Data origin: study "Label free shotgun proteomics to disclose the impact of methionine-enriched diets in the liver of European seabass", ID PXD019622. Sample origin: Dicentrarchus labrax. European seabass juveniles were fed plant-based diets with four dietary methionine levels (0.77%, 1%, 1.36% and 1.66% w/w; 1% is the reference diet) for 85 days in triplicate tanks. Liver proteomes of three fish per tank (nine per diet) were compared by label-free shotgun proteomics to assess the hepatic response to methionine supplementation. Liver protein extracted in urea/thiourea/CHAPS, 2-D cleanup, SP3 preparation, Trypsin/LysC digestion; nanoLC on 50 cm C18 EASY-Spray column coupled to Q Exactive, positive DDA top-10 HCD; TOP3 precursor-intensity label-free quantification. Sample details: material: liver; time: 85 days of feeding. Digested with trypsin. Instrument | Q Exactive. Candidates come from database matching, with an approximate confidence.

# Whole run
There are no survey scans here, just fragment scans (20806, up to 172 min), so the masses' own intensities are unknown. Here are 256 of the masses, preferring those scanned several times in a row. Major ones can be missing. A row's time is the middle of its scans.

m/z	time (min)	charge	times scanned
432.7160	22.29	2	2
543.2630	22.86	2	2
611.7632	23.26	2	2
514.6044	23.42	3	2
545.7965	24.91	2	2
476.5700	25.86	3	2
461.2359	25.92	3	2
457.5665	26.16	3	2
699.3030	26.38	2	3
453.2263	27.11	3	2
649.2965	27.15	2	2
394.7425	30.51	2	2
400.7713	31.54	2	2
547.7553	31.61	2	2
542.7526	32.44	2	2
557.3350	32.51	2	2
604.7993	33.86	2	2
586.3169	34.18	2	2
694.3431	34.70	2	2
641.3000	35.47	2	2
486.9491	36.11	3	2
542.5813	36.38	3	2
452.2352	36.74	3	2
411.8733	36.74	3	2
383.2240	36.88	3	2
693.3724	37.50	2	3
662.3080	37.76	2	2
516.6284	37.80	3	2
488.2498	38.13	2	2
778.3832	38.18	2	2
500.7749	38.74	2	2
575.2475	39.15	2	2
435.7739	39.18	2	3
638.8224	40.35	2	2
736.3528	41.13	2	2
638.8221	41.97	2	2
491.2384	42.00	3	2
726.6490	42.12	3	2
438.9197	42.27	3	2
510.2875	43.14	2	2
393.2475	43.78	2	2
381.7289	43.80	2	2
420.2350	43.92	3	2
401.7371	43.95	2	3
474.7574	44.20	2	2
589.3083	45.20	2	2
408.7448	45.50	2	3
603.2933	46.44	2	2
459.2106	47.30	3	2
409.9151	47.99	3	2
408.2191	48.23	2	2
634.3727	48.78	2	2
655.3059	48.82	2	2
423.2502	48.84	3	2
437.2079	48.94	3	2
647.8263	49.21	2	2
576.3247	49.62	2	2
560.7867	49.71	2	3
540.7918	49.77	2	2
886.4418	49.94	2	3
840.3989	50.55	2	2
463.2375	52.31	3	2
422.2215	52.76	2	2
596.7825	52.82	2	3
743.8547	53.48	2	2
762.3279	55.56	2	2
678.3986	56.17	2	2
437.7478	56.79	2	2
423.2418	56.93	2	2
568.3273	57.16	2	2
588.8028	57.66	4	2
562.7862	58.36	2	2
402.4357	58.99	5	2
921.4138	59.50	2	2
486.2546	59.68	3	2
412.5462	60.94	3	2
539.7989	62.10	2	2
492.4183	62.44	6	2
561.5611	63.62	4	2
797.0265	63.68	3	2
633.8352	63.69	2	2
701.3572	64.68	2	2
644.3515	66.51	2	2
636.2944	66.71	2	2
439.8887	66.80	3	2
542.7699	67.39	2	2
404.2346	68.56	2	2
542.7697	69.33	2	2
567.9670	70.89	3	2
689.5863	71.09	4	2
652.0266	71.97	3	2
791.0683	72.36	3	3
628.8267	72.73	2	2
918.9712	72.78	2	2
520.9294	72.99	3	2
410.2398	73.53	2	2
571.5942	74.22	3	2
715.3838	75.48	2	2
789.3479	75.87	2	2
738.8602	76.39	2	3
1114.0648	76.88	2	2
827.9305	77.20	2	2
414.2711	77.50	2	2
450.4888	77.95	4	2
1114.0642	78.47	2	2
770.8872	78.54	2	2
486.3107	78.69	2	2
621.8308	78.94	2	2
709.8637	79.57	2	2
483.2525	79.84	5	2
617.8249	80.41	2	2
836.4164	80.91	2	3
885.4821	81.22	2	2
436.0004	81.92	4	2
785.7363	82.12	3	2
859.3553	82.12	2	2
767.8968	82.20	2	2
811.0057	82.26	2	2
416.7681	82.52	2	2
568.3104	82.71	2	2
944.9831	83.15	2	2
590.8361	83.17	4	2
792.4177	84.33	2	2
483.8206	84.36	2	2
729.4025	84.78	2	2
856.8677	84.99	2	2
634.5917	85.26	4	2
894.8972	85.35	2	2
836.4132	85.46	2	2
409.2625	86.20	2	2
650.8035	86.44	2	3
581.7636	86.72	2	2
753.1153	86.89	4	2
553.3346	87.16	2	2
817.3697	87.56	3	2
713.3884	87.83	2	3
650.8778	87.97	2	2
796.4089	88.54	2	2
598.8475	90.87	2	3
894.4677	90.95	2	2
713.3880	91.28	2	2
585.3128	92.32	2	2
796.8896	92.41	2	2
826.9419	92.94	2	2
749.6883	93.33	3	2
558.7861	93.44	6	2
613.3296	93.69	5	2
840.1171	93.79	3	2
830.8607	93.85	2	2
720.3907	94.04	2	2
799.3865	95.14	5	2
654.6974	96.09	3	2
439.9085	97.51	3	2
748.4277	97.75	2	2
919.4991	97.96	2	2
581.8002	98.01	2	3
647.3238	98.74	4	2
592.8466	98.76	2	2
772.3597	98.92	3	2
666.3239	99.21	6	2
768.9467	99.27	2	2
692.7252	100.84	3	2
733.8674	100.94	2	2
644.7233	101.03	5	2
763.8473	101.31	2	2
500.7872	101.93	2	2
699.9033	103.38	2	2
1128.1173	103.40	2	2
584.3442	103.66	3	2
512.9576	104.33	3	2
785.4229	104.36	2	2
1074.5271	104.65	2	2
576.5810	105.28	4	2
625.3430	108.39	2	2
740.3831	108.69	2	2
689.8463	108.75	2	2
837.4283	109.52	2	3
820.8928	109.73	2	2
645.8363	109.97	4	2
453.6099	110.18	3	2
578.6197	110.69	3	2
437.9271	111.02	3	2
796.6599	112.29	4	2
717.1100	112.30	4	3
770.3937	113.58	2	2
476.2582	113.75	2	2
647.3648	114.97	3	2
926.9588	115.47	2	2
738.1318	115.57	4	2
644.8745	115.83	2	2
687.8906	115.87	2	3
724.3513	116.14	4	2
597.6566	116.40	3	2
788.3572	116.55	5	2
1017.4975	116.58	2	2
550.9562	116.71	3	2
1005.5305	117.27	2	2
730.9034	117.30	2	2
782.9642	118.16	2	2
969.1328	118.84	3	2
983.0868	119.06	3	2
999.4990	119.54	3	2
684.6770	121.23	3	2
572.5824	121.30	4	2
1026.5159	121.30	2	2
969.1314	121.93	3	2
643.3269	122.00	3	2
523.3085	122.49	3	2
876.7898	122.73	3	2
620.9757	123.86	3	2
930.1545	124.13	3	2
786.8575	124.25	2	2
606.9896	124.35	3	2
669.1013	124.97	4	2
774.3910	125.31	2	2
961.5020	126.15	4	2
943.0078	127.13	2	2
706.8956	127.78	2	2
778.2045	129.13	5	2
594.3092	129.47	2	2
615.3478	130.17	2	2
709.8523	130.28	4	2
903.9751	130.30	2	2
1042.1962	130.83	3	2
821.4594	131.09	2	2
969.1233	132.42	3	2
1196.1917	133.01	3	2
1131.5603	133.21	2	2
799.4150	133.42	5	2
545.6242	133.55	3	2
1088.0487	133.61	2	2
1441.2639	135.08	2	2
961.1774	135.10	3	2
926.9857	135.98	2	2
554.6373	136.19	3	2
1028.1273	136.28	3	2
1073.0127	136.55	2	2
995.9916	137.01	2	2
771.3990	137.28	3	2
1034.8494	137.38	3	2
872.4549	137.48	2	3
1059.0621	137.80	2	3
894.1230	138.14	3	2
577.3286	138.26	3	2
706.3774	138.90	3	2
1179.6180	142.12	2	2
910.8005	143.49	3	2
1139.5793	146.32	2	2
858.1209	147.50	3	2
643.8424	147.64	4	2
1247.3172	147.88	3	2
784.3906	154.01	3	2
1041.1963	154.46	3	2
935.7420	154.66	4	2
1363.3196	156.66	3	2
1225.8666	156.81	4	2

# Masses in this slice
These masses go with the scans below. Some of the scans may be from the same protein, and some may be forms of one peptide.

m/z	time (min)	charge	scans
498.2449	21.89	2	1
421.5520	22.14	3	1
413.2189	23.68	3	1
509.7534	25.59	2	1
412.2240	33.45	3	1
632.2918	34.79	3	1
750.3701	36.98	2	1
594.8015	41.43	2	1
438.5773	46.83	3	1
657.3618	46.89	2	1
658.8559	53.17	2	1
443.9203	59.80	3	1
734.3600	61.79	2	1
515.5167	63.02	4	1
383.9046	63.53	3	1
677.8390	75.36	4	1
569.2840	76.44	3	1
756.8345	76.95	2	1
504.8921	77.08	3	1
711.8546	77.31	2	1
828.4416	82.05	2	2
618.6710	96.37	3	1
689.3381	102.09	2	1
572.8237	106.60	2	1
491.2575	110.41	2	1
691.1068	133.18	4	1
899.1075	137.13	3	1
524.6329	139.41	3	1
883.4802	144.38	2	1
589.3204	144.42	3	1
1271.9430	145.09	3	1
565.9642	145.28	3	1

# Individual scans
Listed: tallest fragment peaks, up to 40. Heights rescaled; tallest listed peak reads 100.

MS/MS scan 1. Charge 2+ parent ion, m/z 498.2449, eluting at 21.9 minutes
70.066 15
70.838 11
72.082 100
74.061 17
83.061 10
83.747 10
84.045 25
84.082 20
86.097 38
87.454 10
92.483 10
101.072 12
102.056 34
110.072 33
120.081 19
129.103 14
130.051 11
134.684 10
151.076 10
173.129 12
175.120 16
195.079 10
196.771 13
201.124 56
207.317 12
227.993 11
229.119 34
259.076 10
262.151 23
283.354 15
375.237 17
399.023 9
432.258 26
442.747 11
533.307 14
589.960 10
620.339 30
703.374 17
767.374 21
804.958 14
First choice: VEM[Oxidation]STGLSR
How sure: almost certain
Peak annotations:
y1 175.120
y2 262.151
y3 375.237
y4 432.258
y5 533.307
y6 620.339
y7 767.374
b2 229.119
y7-CH4SO 703.374
a2 201.124
immonium V 72.082
immonium T 74.061
immonium E-H2O 84.045
immonium L/I 86.097
immonium E 102.056

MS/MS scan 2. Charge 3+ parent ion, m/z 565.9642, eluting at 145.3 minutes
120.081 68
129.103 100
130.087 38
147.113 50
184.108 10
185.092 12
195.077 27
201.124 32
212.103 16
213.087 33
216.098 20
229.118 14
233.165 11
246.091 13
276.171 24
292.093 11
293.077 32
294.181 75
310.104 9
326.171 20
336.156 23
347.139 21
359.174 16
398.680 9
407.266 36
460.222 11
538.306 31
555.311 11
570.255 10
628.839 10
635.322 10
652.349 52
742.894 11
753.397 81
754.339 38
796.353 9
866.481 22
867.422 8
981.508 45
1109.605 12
First choice: NPDLFKDITNMLFK
How sure: almost certain
Peak annotations:
y1 147.113
y2 294.181
y3 407.266
y4 538.306
y5 652.349
y6 753.397
y7 866.481
y8 981.508
y9 1109.605
y9++ 555.311
y10++ 628.839
y12++ 742.894
b2 212.103
y1-H2O 129.103
y1-NH3 130.087
y2-H2O 276.171
y5-NH3 635.322
b2-NH3 195.077
b3-NH3 310.104
b5-NH3 570.255
a2 184.108
PD-CO internal 185.092
DL-CO internal 201.124
PD internal 213.087
TN internal 216.098
DL internal 229.118
NM internal 246.091
PDL internal 326.171
TNM internal 347.139
NML internal 359.174
ITNM internal 460.222
immonium F 120.081

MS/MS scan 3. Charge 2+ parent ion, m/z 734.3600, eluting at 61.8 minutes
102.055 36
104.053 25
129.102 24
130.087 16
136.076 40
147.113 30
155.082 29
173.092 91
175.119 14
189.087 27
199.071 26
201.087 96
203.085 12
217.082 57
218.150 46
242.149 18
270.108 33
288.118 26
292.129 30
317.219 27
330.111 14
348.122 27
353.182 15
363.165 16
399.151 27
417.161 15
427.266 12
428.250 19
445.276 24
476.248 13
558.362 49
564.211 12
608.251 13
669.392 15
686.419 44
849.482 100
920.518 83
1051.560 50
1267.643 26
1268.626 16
First choice: AESEMAYQLQVAK
How sure: almost certain
Peak annotations:
y1 147.113
y2 218.150
y3 317.219
y4 445.276
y5 558.362
y6 686.419
y7 849.482
y8 920.518
y9 1051.560
y11 1267.643
b2 201.087
b3 288.118
b4 417.161
y1-H2O 129.102
y1-NH3 130.087
y4-H2O 427.266
y4-NH3 428.250
y6-NH3 669.392
b3-H2O 270.108
b4-H2O 399.151
a2 173.092
ES-CO internal 189.087
ES-H2O internal 199.071
MA internal 203.085
ES internal 217.082
QL internal 242.149
YQ internal 292.129
SEM-H2O internal 330.111
SEM internal 348.122
AYQ internal 363.165
AYQL internal 476.248
immonium E 102.055
immonium M 104.053
immonium Y 136.076

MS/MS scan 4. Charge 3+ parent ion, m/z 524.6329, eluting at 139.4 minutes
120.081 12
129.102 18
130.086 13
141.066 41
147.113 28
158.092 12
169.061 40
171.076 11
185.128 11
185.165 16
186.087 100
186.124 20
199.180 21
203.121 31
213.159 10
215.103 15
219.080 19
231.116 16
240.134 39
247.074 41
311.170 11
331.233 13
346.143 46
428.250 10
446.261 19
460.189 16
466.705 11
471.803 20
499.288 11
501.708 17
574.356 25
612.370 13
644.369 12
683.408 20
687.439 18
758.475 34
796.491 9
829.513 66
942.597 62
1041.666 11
First choice: ANVDMVLAALKDALK
How sure: almost certain
Peak annotations:
y1 147.113
y3 331.233
y4 446.261
y5 574.356
y6 687.439
y7 758.475
y8 829.513
y9 942.597
y9++ 471.803
y10 1041.666
y12++ 644.369
b2 186.087
y1-H2O 129.102
y1-NH3 130.086
y4-H2O 428.250
b2-NH3 169.061
a2 158.092
LA internal 185.128
VL-CO internal 185.165
MV-CO internal 203.121
VL internal 213.159
VD internal 215.103
DM-CO internal 219.080
MV internal 231.116
DM internal 247.074
VDM internal 346.143

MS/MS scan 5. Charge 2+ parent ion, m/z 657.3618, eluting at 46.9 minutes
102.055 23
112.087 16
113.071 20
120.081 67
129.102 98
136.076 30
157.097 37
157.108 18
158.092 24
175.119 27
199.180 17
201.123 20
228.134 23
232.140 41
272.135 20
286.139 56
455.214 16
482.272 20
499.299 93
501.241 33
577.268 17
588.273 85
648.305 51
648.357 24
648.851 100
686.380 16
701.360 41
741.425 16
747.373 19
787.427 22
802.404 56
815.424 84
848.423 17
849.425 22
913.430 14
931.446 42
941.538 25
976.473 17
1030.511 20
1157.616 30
First choice: RSESLIEPLGGR
How sure: almost certain
Peak annotations:
y1 175.119
y2 232.140
y5 499.299
y7 741.425
y9 941.538
y11 1157.616
b6 686.380
b7 815.424
y1-H2O 157.108
y1-NH3 158.092
y3-NH3 272.135
y5-NH3 482.272
a7 787.427
prec-H2O++ 648.357
prec-NH3++ 648.851
LGG internal 228.134
immonium E 102.055
immonium R-NH3 112.087

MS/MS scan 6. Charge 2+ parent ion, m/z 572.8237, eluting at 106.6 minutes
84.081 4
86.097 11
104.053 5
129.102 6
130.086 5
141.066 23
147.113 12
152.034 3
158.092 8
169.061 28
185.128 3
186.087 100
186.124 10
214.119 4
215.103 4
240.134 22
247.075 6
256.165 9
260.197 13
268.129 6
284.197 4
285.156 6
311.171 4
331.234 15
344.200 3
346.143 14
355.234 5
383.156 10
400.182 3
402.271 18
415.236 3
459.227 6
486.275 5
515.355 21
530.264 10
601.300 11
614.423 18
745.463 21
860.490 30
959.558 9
Compared with scan 4, the neutral mass is about 427.24 Da lighter. Recurring here: that scan's b2, y1 and y3. Shifted by that mass: that scan's y6 to 260.197 (y2 here), y8 to 402.271 (y4 here), y9 to 515.355 (y5 here), y10 to 614.423 (y6 here).
First choice: ANVDMVLAALK
How sure: almost certain
Peak annotations:
y1 147.113
y2 260.197
y3 331.234
y4 402.271
y5 515.355
y6 614.423
y7 745.463
y8 860.490
y9 959.558
b2 186.087
b3 285.156
b4 400.182
y1-H2O 129.102
y1-NH3 130.086
b2-NH3 169.061
b3-NH3 268.129
b4-NH3 383.156
a2 158.092
LA internal 185.128
NV-CO internal 186.124
NV internal 214.119
VD internal 215.103
DM internal 247.075
LAA internal 256.165
VLA internal 284.197
MVL internal 344.200
VDM internal 346.143
VLAA internal 355.234
MVLA internal 415.236
DMVL internal 459.227
immonium K-NH3 84.081
immonium L/I 86.097
immonium M 104.053

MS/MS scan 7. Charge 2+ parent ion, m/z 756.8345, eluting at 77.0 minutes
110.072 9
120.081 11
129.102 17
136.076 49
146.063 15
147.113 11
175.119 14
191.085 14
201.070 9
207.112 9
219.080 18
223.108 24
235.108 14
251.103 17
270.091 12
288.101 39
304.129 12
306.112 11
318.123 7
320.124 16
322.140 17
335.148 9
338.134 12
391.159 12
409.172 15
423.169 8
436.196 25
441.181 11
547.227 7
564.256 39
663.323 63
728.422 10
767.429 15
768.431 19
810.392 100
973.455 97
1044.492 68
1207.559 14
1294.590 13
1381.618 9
First choice: MSSYAYFVQTC[Carbamidomethyl]R
How sure: almost certain
Peak annotations:
y1 175.119
y2 335.148
y3 436.196
y4 564.256
y5 663.323
y6 810.392
y7 973.455
y8 1044.492
y9 1207.559
y10 1294.590
y11 1381.618
b2 219.080
b3 306.112
y2-NH3 318.123
y4-NH3 547.227
b2-H2O 201.070
b3-H2O 288.101
a2 191.085
YA-CO internal 207.112
SY-CO internal 223.108
YA internal 235.108
SY internal 251.103
SYA-H2O internal 304.129
SSY-H2O internal 320.124
SYA internal 322.140
SSY internal 338.134
SSYA internal 409.172
immonium F 120.081
immonium Y 136.076

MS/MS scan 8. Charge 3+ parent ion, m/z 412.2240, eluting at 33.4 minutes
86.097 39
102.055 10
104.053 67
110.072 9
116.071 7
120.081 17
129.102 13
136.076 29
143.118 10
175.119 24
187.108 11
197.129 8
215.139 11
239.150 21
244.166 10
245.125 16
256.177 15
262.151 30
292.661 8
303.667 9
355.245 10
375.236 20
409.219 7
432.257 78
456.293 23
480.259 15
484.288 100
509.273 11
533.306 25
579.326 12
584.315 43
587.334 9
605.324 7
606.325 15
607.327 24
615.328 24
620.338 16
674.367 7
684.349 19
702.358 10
Against scan 1, the neutral mass is about 239.17 Da heavier. Shared peaks include scan 1's y1, y2, y3, y4, y5 and y6.
First choice: VRVEMSTGLSR
How sure: almost certain
Peak annotations:
y1 175.119
y2 262.151
y3 375.236
y4 432.257
y5 533.306
y6 620.338
b2 256.177
b3 355.245
b4 484.288
b5 615.328
b6 702.358
y2-NH3 245.125
b2-NH3 239.150
b6-H2O 684.349
a4 456.293
a5 587.334
a6 674.367
immonium L/I 86.097
immonium E 102.055
immonium M 104.053

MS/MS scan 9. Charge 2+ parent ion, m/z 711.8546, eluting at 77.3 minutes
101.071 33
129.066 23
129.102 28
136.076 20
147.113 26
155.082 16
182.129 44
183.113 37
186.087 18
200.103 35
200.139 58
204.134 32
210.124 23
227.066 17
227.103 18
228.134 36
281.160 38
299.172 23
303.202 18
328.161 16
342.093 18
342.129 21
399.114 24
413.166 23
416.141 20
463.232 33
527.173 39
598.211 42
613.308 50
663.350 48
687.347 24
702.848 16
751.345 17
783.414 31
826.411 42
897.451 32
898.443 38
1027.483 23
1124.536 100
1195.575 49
First choice: QVAPEDAVAFYGR
How sure: almost certain
Peak annotations:
y5 613.308
y7 783.414
y8 898.443
y9 1027.483
y10 1124.536
y11 1195.575
b2 228.134
b3 299.172
b2-H2O 210.124
b3-H2O 281.160
a1 101.071
a2 200.139
prec-H2O++ 702.848
PE internal 227.103
PED internal 342.129
APED internal 413.166
immonium Y 136.076

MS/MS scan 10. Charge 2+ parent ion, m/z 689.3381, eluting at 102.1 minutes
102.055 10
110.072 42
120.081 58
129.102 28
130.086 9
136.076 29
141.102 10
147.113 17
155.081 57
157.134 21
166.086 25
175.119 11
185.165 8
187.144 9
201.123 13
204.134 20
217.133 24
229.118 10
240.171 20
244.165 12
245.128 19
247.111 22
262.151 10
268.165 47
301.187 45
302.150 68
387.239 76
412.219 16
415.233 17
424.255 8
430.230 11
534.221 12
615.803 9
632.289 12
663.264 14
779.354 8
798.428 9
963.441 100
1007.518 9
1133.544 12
First choice: FPGLPSFSDEPGK
How sure: almost certain
Peak annotations:
y1 147.113
y2 204.134
y3 301.187
y4 430.230
y6 632.289
y7 779.354
y9 963.441
y11 1133.544
y12++ 615.803
b2 245.128
b3 302.150
b4 415.233
y1-H2O 129.102
y1-NH3 130.086
y4-H2O 412.219
a2 217.133
a4 387.239
PG internal 155.081
PGL internal 268.165
PSFSD internal 534.221
PSFSDE internal 663.264
immonium E 102.055
immonium F 120.081

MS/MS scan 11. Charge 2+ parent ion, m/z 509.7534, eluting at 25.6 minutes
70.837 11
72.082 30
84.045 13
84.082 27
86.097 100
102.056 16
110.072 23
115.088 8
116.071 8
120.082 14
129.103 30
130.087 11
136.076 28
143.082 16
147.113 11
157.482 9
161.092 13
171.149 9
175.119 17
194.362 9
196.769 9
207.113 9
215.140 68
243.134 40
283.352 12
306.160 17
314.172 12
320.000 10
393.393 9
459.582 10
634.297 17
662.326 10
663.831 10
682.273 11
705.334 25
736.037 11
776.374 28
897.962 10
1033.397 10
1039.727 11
First choice: LEAAAQEMR
How sure: almost certain
Peak annotations:
y1 175.119
y2 306.160
y5 634.297
y6 705.334
y7 776.374
b2 243.134
b3 314.172
a2 215.140
AA-CO internal 115.088
AA internal 143.082
immonium E-H2O 84.045
immonium L/I 86.097
immonium E 102.056

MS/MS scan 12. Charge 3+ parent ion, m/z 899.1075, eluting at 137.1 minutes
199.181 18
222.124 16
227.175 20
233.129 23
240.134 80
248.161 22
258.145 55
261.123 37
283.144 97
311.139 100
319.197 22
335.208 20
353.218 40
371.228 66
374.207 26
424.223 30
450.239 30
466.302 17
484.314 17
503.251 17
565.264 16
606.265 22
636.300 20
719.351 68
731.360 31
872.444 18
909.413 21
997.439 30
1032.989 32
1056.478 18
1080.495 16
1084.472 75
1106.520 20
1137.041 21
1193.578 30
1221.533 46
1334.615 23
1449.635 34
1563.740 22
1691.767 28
First choice: FYLLYVRPEGQDSAFSWADMATK
How sure: highly likely
Peak annotations:
y2 248.161
y3 319.197
y4 450.239
y5 565.264
y6 636.300
y8 909.413
y9 1056.478
b2 311.139
b3 424.223
a2 283.144

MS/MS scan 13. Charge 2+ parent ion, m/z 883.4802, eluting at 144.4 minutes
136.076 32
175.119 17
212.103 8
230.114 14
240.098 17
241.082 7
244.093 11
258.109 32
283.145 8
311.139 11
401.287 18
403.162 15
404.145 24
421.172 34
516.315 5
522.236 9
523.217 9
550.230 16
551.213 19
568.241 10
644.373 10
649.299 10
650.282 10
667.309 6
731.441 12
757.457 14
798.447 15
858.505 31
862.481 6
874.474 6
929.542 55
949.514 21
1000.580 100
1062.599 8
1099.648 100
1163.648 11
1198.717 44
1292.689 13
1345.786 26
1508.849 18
First choice: QEYFVVAATLQDIIR
How sure: almost certain
Peak annotations:
y1 175.119
y3 401.287
y4 516.315
y5 644.373
y6 757.457
y7 858.505
y8 929.542
y9 1000.580
y10 1099.648
y11 1198.717
y12 1345.786
y13 1508.849
b2 258.109
b3 421.172
b4 568.241
b5 667.309
b2-H2O 240.098
b2-NH3 241.082
b3-H2O 403.162
b3-NH3 404.145
b4-H2O 550.230
b4-NH3 551.213
b5-H2O 649.299
b5-NH3 650.282
a2 230.114
prec-H2O++ 874.474
QD internal 244.093
YF-CO internal 283.145
YF internal 311.139
immonium Y 136.076

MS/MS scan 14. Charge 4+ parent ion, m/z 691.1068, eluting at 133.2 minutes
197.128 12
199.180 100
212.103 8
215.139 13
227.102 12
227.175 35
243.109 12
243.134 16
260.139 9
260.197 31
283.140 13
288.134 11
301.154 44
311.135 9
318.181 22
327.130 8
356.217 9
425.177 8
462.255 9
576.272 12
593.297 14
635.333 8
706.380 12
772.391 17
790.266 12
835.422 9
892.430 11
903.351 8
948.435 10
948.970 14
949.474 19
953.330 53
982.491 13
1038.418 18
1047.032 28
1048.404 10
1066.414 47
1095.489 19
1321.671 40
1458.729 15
First choice: ILEAGANPVIGHMHPEIFEIMSDIK
How sure: almost certain
Peak annotations:
y2 260.197
y4 462.255
y5 593.297
y6 706.380
y7 835.422
y8 982.491
y11 1321.671
y12 1458.729
y15++ 892.430
y16++ 948.970
y18++ 1047.032
b2 227.175
b3 356.217
a2 199.180
PV internal 197.128
NP internal 212.103
LE-CO internal 215.139
PE internal 227.102
GAN internal 243.109
LE internal 243.134
ANP internal 283.140
PVIGHM internal 635.333
y16++ M+1 949.474

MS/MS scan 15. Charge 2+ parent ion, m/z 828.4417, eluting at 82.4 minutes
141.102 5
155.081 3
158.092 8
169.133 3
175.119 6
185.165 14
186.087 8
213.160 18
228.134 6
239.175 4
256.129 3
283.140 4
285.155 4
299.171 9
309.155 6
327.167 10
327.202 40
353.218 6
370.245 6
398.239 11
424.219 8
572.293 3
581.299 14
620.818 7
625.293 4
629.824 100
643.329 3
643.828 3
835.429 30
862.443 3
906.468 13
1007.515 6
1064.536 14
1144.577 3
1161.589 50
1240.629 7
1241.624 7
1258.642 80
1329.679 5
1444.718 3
First choice: VLNAPPGTAPISFSER
How sure: almost certain
Peak annotations:
y1 175.119
y5 625.293
y7 835.429
y8 906.468
y9 1007.515
y10 1064.536
y11 1161.589
y11++ 581.299
y12 1258.642
y12++ 629.824
y13 1329.679
b2 213.160
b3 327.202
b4 398.239
y1-NH3 158.092
y11-H2O++ 572.293
y12-H2O 1240.629
y12-NH3 1241.624
y12-H2O++ 620.818
a2 185.165
a4 370.245
PG internal 155.081
NA internal 186.087
LN internal 228.134
PGT internal 256.129
NAP internal 283.140
LNA internal 299.171
PGTA internal 327.167
PPGTA internal 424.219

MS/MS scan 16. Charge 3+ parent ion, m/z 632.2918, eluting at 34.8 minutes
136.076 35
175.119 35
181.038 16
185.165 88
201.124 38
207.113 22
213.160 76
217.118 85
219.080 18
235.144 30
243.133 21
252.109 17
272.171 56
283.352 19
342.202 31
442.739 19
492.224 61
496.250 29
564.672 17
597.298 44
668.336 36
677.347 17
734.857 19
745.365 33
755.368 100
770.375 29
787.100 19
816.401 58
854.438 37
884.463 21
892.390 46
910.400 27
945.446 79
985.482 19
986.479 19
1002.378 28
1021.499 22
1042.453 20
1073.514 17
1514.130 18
First choice: HNPSNSSVSMVSATGTYR
How sure: highly likely
Peak annotations:
y1 175.119
y4 496.250
y5 597.298
y6 668.336
y7 755.368
y8 854.438
y9 985.482
b2 252.109
b9 910.400
b9-H2O 892.390
immonium Y 136.076
y9 M+1 986.479

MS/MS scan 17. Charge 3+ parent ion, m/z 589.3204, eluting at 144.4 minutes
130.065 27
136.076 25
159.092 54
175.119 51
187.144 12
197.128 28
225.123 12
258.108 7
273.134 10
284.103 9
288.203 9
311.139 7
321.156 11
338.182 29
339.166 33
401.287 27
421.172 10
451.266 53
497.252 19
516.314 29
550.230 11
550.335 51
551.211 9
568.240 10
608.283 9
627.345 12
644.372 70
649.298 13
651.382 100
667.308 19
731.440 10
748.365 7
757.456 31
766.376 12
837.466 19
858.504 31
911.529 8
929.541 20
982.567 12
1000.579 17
Same neutral mass as scan 13, in a different charge state and at about the same time. Shared peaks include scan 13's y1, y3, y4, y5, y6, y7, y8 and y9.
First choice: QEYFVVAATLQDIIR
How sure: almost certain
Peak annotations:
y1 175.119
y2 288.203
y3 401.287
y4 516.314
y5 644.372
y6 757.456
y7 858.504
y8 929.541
y9 1000.579
b2 258.108
b3 421.172
b4 568.240
b5 667.308
b6 766.376
y5-NH3 627.345
y8-H2O 911.529
y9-H2O 982.567
b4-H2O 550.230
b4-NH3 551.211
b5-H2O 649.298
b6-H2O 748.365
YF internal 311.139
immonium Y 136.076

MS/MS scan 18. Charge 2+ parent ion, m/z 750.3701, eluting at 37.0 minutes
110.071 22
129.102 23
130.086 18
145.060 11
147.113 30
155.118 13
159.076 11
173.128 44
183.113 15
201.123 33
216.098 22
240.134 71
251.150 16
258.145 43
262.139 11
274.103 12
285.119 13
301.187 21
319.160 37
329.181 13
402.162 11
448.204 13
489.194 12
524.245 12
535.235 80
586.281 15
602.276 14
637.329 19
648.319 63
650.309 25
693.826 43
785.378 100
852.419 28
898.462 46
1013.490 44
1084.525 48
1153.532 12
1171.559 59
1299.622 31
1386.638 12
First choice: LSGASADIHLSEGDK
How sure: almost certain
Peak annotations:
y1 147.113
y2 262.139
y3 319.160
y4 448.204
y5 535.235
y6 648.319
y7 785.378
y8 898.462
y9 1013.490
y10 1084.525
y11 1171.559
y11++ 586.281
y13 1299.622
y13++ 650.309
y14 1386.638
y14++ 693.826
b2 201.123
b3 258.145
b4 329.181
b7 602.276
b9 852.419
y1-H2O 129.102
y1-NH3 130.086
b2-H2O 183.113
b3-H2O 240.134
a2 173.128
a4 301.187
SG internal 145.060
AS internal 159.076
SGA internal 216.098
IH internal 251.150
SAD internal 274.103
immonium H 110.071

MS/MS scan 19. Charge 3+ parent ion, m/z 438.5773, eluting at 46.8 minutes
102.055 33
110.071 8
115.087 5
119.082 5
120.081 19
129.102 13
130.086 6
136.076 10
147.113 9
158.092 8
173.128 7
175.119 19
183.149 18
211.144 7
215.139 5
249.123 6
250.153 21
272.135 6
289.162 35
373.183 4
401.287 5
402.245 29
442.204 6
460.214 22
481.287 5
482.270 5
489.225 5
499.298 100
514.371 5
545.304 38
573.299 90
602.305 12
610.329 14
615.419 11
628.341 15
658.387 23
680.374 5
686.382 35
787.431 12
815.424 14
The same neutral mass as scan 5, at another charge and at about the same time. Recurring here: that scan's b6, b7, y1 and y5.
First choice: RSESLIEPLGGR
How sure: almost certain
Peak annotations:
y1 175.119
y3 289.162
y4 402.245
y5 499.298
y5++ 250.153
y6 628.341
b3 373.183
b4 460.214
b5 573.299
b6 686.382
b7 815.424
y1-NH3 158.092
y3-NH3 272.135
y5-NH3 482.270
y6-H2O 610.329
b4-H2O 442.204
a5 545.304
a6 658.387
a7 787.431
PL-CO internal 183.149
PL internal 211.144
immonium E 102.055

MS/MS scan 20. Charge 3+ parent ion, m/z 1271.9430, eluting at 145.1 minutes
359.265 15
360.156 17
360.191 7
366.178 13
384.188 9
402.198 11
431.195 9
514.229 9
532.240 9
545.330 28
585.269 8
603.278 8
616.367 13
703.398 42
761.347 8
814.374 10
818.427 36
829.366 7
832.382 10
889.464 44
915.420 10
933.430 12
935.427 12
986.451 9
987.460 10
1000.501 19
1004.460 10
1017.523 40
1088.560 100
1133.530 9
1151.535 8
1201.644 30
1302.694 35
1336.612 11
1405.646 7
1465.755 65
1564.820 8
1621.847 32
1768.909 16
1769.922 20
First choice: ATTQPFDATAFNASYSDSGLFGVYTIAQADSAGEVIK
How sure: almost certain
Peak annotations:
y3 359.265
y5 545.330
y6 616.367
y7 703.398
y8 818.427
y9 889.464
y10 1017.523
y11 1088.560
y12 1201.644
y13 1302.694
y14 1465.755
y15 1564.820
y16 1621.847
y17 1768.909
b4 402.198
b7 761.347
b8 832.382
b9 933.430
b10 1004.460
b11 1151.535
b13 1336.612
y10-NH3 1000.501
b4-H2O 384.188
b8-H2O 814.374
b9-H2O 915.420
b10-H2O 986.451
b11-H2O 1133.530
b14-H2O 1405.646
PFD internal 360.156
PFDA internal 431.195
PFDAT internal 532.240
PFDATA internal 603.278
b10-H2O M+1 987.460
y17 M+1 1769.922

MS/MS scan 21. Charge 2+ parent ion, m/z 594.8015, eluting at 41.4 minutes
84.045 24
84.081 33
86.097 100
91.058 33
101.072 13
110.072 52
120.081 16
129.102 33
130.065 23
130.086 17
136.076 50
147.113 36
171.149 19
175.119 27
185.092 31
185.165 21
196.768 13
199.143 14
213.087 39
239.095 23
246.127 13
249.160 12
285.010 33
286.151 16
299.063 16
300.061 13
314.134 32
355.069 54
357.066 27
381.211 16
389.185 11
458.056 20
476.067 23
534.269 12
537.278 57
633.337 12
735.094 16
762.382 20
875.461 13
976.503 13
First choice: PDTIEVQQMK
How sure: almost certain
Peak annotations:
y1 147.113
y4 534.269
y5 633.337
y6 762.382
y7 875.461
y8 976.503
b2 213.087
b3 314.134
y1-H2O 129.102
y1-NH3 130.086
y3-NH3 389.185
a2 185.092
immonium E-H2O 84.045
immonium K-NH3 84.081
immonium L/I 86.097
immonium Q 101.072

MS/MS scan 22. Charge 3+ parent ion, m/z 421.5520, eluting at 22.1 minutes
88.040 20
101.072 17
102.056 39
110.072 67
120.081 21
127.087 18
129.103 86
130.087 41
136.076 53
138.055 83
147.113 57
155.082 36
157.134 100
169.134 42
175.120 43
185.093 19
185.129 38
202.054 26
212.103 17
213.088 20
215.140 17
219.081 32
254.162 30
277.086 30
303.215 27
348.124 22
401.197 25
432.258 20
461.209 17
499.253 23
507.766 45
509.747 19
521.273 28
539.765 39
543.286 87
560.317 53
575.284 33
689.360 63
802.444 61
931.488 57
First choice: LAM[Oxidation]ELEQERK
How sure: almost certain
Peak annotations:
y1 147.113
y2 303.215
y3 432.258
y4 560.317
y5 689.360
y6 802.444
y7 931.488
y8++ 539.765
y9++ 575.284
b2 185.129
b4 461.209
y1-H2O 129.103
y1-NH3 130.087
y4-NH3 543.286
y8-CH4SO++ 507.766
a2 157.134
AM[Oxidation] internal 219.081
M[Oxidation]E internal 277.086
AM[Oxidation]E internal 348.124
immonium Q 101.072
immonium E 102.056

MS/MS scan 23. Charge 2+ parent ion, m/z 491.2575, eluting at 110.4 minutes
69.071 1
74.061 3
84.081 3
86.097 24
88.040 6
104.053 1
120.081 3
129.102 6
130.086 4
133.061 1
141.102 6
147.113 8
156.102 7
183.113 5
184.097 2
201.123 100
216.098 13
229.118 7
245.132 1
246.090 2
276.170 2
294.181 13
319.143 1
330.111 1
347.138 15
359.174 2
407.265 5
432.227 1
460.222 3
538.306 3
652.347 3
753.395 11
Relative to scan 2, this peptide measures about 714.37 Da lighter. The peaks in common include that scan's y1, y2, y3, y4, y5 and y6.
First choice: DITNMLFK
How sure: almost certain
Peak annotations:
y1 147.113
y2 294.181
y3 407.265
y4 538.306
y5 652.347
y6 753.395
b2 229.118
y1-H2O 129.102
y1-NH3 130.086
y2-H2O 276.170
a1 88.040
a2 201.123
TN internal 216.098
ML internal 245.132
NM internal 246.090
TNM internal 347.138
NML internal 359.174
ITNM internal 460.222
immonium T 74.061
immonium K-NH3 84.081
immonium L/I 86.097
immonium M 104.053
immonium F 120.081

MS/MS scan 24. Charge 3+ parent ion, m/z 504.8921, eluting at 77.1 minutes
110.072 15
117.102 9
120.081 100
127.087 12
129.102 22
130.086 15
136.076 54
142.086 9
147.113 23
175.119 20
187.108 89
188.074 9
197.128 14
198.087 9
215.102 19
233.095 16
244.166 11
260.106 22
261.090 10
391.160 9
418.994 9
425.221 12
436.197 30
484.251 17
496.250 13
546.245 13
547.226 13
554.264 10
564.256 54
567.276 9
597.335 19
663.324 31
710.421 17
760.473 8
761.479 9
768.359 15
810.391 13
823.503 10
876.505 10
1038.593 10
The same neutral mass as scan 7, at another charge and at about the same time. Recurring here: scan 7's y1, y3, y4, y5 and y6.
First choice: MSSYAYFVQTC[Carbamidomethyl]R
How sure: highly likely
Peak annotations:
y1 175.119
y3 436.197
y4 564.256
y5 663.324
y6 810.391
y4-H2O 546.245
y4-NH3 547.226
immonium F 120.081
immonium Y 136.076

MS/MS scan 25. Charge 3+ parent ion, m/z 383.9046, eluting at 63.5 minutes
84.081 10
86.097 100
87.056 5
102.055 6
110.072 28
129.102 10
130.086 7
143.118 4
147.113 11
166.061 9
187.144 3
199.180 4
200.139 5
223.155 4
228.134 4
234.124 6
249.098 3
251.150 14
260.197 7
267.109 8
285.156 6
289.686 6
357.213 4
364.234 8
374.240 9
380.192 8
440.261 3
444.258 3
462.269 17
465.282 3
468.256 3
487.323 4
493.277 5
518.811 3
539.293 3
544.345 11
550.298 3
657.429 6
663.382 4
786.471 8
First choice: LIHELGLNLK
How sure: almost certain
Peak annotations:
y1 147.113
y2 260.197
y3 374.240
y4 487.323
y5 544.345
y6 657.429
y7 786.471
y8++ 462.269
y9++ 518.811
b3 364.234
b4 493.277
b6 663.382
y1-H2O 129.102
y1-NH3 130.086
y3-NH3 357.213
a2 199.180
a4 465.282
LN-CO internal 200.139
IH-CO internal 223.155
LN internal 228.134
HE-H2O internal 249.098
IH internal 251.150
HE internal 267.109
GLN internal 285.156
IHE internal 380.192
immonium K-NH3 84.081
immonium L/I 86.097
immonium N 87.056
immonium E 102.055
immonium H 110.072

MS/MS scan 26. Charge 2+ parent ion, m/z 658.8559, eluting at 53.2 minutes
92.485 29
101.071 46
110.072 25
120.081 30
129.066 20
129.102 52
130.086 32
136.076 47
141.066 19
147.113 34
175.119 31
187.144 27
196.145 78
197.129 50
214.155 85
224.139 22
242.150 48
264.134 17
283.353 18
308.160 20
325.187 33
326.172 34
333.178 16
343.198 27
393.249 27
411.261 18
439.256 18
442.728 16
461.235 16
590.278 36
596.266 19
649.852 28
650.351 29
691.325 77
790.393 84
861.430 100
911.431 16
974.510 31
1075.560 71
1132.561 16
First choice: QLTLAVTEQGEK
How sure: almost certain
Peak annotations:
y1 147.113
y3 333.178
y4 461.235
y5 590.278
y6 691.325
y7 790.393
y8 861.430
y9 974.510
y10 1075.560
b2 242.150
b3 343.198
y1-H2O 129.102
y1-NH3 130.086
b2-H2O 224.139
b3-H2O 325.187
b3-NH3 326.172
b4-NH3 439.256
a1 101.071
a2 214.155
prec-H2O++ 649.852
prec-H2O++ M+1 650.351

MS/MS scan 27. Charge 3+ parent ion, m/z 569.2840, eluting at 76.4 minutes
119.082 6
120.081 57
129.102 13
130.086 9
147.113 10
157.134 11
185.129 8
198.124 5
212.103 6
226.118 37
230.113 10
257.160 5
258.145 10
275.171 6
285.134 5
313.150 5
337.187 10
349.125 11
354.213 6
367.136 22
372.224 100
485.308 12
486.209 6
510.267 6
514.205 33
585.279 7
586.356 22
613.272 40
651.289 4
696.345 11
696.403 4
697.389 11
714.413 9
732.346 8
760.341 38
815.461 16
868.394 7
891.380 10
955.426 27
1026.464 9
First choice: NDHFVFMTQTLPQK
How sure: almost certain
Peak annotations:
y1 147.113
y2 275.171
y3 372.224
y4 485.308
y5 586.356
y6 714.413
y7 815.461
b3 367.136
b4 514.205
b5 613.272
b6 760.341
b7 891.380
y1-H2O 129.102
y1-NH3 130.086
y2-H2O 257.160
y2-NH3 258.145
y3-H2O 354.213
y6-H2O 696.403
y6-NH3 697.389
b3-H2O 349.125
a4 486.209
a5 585.279
a6 732.346
PQ-CO internal 198.124
TQ-H2O internal 212.103
PQ internal 226.118
TQ internal 230.113
HF internal 285.134
immonium F 120.081

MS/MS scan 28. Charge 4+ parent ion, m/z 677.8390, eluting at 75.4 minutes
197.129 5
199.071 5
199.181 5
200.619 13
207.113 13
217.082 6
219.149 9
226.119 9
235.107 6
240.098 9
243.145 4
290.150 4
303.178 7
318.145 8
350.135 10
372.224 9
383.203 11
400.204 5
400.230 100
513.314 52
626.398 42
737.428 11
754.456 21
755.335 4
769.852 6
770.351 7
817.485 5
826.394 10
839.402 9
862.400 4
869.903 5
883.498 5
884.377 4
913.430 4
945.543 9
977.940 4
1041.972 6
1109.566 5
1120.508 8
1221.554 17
First choice: YADYNKEVHTPGYLSSEQLLPQR
How sure: almost certain
Peak annotations:
y2 303.178
y3 400.230
y3++ 200.619
y4 513.314
y5 626.398
y6 754.456
y7 883.498
b2 235.107
b3 350.135
b6 755.335
b7 884.377
b9 1120.508
b10 1221.554
b13++ 769.852
b14++ 826.394
b15++ 869.903
b16++ 913.430
b17++ 977.940
b18++ 1041.972
y3-NH3 383.203
y6-NH3 737.428
a2 207.113
SE-H2O internal 199.071
SE internal 217.082
PQ internal 226.119
NK internal 243.145
PGY internal 318.145
b13++ M+1 770.351

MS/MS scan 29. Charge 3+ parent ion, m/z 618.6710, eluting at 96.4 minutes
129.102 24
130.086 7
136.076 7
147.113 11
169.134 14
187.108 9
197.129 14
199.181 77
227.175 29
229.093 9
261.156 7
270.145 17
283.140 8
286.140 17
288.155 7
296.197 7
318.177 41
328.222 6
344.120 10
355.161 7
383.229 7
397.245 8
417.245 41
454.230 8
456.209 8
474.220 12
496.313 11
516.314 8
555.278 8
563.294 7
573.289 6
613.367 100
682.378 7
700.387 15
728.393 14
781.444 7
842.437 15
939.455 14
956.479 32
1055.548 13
First choice: LITSVADVVNNDPVVGNK
How sure: almost certain
Peak annotations:
y1 147.113
y2 261.156
y3 318.177
y4 417.245
y5 516.314
y6 613.367
y7 728.393
y8 842.437
y9 956.479
y10 1055.548
b2 227.175
b3 328.222
b7 700.387
y1-H2O 129.102
y1-NH3 130.086
y9-NH3 939.455
b4-H2O 397.245
b5-H2O 496.313
b7-H2O 682.378
b8-H2O 781.444
a2 199.181
PV-CO internal 169.134
SV internal 187.108
PV internal 197.129
NN internal 229.093
TSV-H2O internal 270.145
VAD internal 286.140
TSV internal 288.155
PVV internal 296.197
NND internal 344.120

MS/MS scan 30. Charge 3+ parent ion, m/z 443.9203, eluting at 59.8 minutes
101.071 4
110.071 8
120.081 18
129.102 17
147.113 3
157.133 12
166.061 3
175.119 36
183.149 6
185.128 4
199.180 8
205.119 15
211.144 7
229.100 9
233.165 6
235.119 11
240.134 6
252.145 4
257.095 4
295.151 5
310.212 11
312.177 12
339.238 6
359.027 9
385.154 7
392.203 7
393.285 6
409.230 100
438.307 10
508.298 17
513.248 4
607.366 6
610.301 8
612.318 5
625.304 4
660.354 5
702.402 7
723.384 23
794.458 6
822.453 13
First choice: C[Pyro-carbamidomethyl]LQKPLVVPHR
How sure: more likely than not
Peak annotations:
y1 175.119
y2 312.177
y3 409.230
y3++ 205.119
y4 508.298
y5 607.366
b2 257.095
b3 385.154
b4 513.248
b5 610.301
b6 723.384
b7 822.453
y2-NH3 295.151
y3-NH3 392.203
a2 229.100
a7 794.458
PL-CO internal 183.149
PL internal 211.144
PH internal 235.119
PLV internal 310.212
KPL internal 339.238
KPLV internal 438.307
immonium Q 101.071
immonium H 110.071

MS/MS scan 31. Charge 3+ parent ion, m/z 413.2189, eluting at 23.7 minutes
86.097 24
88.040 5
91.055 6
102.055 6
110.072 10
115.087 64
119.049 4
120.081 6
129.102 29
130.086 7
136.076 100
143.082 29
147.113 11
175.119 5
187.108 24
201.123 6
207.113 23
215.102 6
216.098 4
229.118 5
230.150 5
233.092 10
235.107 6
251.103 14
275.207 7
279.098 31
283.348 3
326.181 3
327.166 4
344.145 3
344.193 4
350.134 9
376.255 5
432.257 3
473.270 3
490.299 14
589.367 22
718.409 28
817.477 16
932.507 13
First choice: AAYDVEVNTKK
How sure: almost certain
Peak annotations:
y1 147.113
y2 275.207
y3 376.255
y4 490.299
y5 589.367
y6 718.409
y7 817.477
y8 932.507
b2 143.082
y1-H2O 129.102
y1-NH3 130.086
y4-NH3 473.270
a2 115.087
DV-CO internal 187.108
VE-CO internal 201.123
AY-CO internal 207.113
DV internal 215.102
NT internal 216.098
VE internal 229.118
TK internal 230.150
AY internal 235.107
YD-CO internal 251.103
YD internal 279.098
NTK-H2O internal 326.181
DVE internal 344.145
NTK internal 344.193
AYD internal 350.134
immonium D 88.040
immonium E 102.055
immonium Y 136.076

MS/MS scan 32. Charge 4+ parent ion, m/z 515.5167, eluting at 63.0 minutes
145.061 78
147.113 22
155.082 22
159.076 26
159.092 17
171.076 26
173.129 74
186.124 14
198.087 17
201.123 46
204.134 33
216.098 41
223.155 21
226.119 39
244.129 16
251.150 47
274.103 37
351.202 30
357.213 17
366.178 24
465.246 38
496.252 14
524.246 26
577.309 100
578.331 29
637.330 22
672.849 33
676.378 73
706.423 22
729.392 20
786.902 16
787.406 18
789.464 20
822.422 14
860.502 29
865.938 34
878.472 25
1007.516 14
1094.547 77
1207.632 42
Compared with scan 18, this peptide measures about 559.31 Da heavier. The peaks in common include scan 18's b2 and y1. Moved by the same mass, divided by the ion's charge: that scan's y3 to 878.472 (y8 here), y4 to 1007.516 (y9 here), y5 to 1094.547 (y10 here), y6 to 1207.632 (y11 here), y11++ to 865.938 (y16++ here).
First choice: LSGASADIHLSEGDKINFGK
How sure: almost certain
Peak annotations:
y1 147.113
y2 204.134
y3 351.202
y4 465.246
y5 578.331
y6 706.423
y8 878.472
y9 1007.516
y10 1094.547
y11 1207.632
y12++ 672.849
y13++ 729.392
y14++ 786.902
y15++ 822.422
y16++ 865.938
b2 201.123
y2-H2O 186.124
a2 173.129
SG internal 145.061
AS internal 159.076
SGA-H2O internal 198.087
SGA internal 216.098
IH-CO internal 223.155
DK internal 244.129
IH internal 251.150
SAD internal 274.103
DKI internal 357.213
DIH internal 366.178
y14++ M+1 787.406

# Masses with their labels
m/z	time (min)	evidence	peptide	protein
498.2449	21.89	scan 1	VEM[Oxidation]STGLSR	srsf7a
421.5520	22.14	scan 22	LAM[Oxidation]ELEQERK	FERM domain-containing protein (A0A8C4ILA5)
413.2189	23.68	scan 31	AAYDVEVNTKK	Flotillin (A0A8C4DMV7)
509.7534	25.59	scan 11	LEAAAQEMR	Peroxisomal trans-2-enoyl-CoA reductase (A0A8C4II00)
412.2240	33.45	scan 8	VRVEMSTGLSR	srsf7a
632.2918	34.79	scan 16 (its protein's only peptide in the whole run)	HNPSNSSVSMVSATGTYR	abi1a (rests on one peptide)
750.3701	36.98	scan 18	LSGASADIHLSEGDK	ethe1
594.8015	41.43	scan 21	PDTIEVQQMK	FERM domain-containing protein (A0A8C4ILA5)
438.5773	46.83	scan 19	RSESLIEPLGGR	Ubiquinol-cytochrome c reductase core protein 2a (A0A8C4GW69)
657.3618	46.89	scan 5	RSESLIEPLGGR	Ubiquinol-cytochrome c reductase core protein 2a (A0A8C4GW69)
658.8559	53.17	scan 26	QLTLAVTEQGEK	mars1
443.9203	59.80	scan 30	C[Pyro-carbamidomethyl]LQKPLVVPHR (uncertain)	Alanine--glyoxylate aminotransferase (A0A8C4I0Z6), if the peptide is right
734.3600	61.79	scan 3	AESEMAYQLQVAK	Flotillin (A0A8C4DMV7)
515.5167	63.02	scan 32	LSGASADIHLSEGDKINFGK	ethe1
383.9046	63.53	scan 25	LIHELGLNLK	ethe1
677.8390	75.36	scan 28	YADYNKEVHTPGYLSSEQLLPQR	a variant or close relative of FERM domain-containing protein (A0A8C4ILA5)
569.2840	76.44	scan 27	NDHFVFMTQTLPQK	ces2b
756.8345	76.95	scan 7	MSSYAYFVQTC[Carbamidomethyl]R	HMG box domain-containing protein (A0A8P4JXV2)
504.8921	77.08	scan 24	MSSYAYFVQTC[Carbamidomethyl]R	HMG box domain-containing protein (A0A8P4JXV2)
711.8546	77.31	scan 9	QVAPEDAVAFYGR	rab20
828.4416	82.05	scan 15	VLNAPPGTAPISFSER	Alanine--glyoxylate aminotransferase (A0A8C4I0Z6)
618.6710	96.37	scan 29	LITSVADVVNNDPVVGNK	pygl
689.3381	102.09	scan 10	FPGLPSFSDEPGK	Paraoxonase (A0A8C4GPX9)
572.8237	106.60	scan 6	ANVDMVLAALK	Alanine--glyoxylate aminotransferase (A0A8C4I0Z6)
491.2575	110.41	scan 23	DITNMLFK	pygl
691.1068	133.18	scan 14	ILEAGANPVIGHMHPEIFEIMSDIK	Alanine--glyoxylate aminotransferase (A0A8C4I0Z6)
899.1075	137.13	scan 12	FYLLYVRPEGQDSAFSWADMATK	mars1
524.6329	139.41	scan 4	ANVDMVLAALKDALK	Alanine--glyoxylate aminotransferase (A0A8C4I0Z6)
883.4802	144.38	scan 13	QEYFVVAATLQDIIR	pygl
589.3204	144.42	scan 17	QEYFVVAATLQDIIR	pygl
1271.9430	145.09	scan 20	ATTQPFDATAFNASYSDSGLFGVYTIAQADSAGEVIK	Ubiquinol-cytochrome c reductase core protein 2a (A0A8C4GW69)
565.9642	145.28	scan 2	NPDLFKDITNMLFK	pygl

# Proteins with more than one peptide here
- Scans 1 and 8: 2 peptides of Splicing factor, arginine/serine-rich 7 (srsf7a, A0A8C4HK35). These scans cover residues 82-92 of its 255 residues.
- Scans 2, 13, 17, 23 and 29: 4 peptides of Alpha-1,4 glucan phosphorylase (pygl, A0A8C4IMS3). These scans cover residues 335-349, 660-677 and 792-805 of its 892 residues.
- Scans 3 and 31: 2 peptides of Flotillin (A0A8C4DMV7). These scans cover residues 221-244 of its 459 residues.
- Scans 4, 6, 14 and 15: 4 peptides of Alanine--glyoxylate aminotransferase (A0A8C4I0Z6). These scans cover residues 63-87, 236-251 and 398-412 of its 419 residues. Scan 30 may belong here too.
- Scans 5, 19 and 20: 2 peptides of Ubiquinol-cytochrome c reductase core protein 2a (LOC127356605, A0A8C4GW69). These scans cover residues 20-31 and 322-358 of its 473 residues.
- Scans 12 and 26: 2 peptides of Methionine--tRNA ligase, cytoplasmic (mars1, A0A8C4E8Q1). These scans cover residues 622-644 and 870-881 of its 927 residues.
- Scans 18, 25 and 32: 3 peptides of Persulfide dioxygenase ETHE1, mitochondrial (ethe1, A0A8P4KDW4). These scans cover residues 107-116 and 148-167 of its 295 residues.
- Scans 21, 22 and 28: 3 peptides of FERM domain-containing protein (LOC127378892, A0A8C4ILA5) or of its close relatives.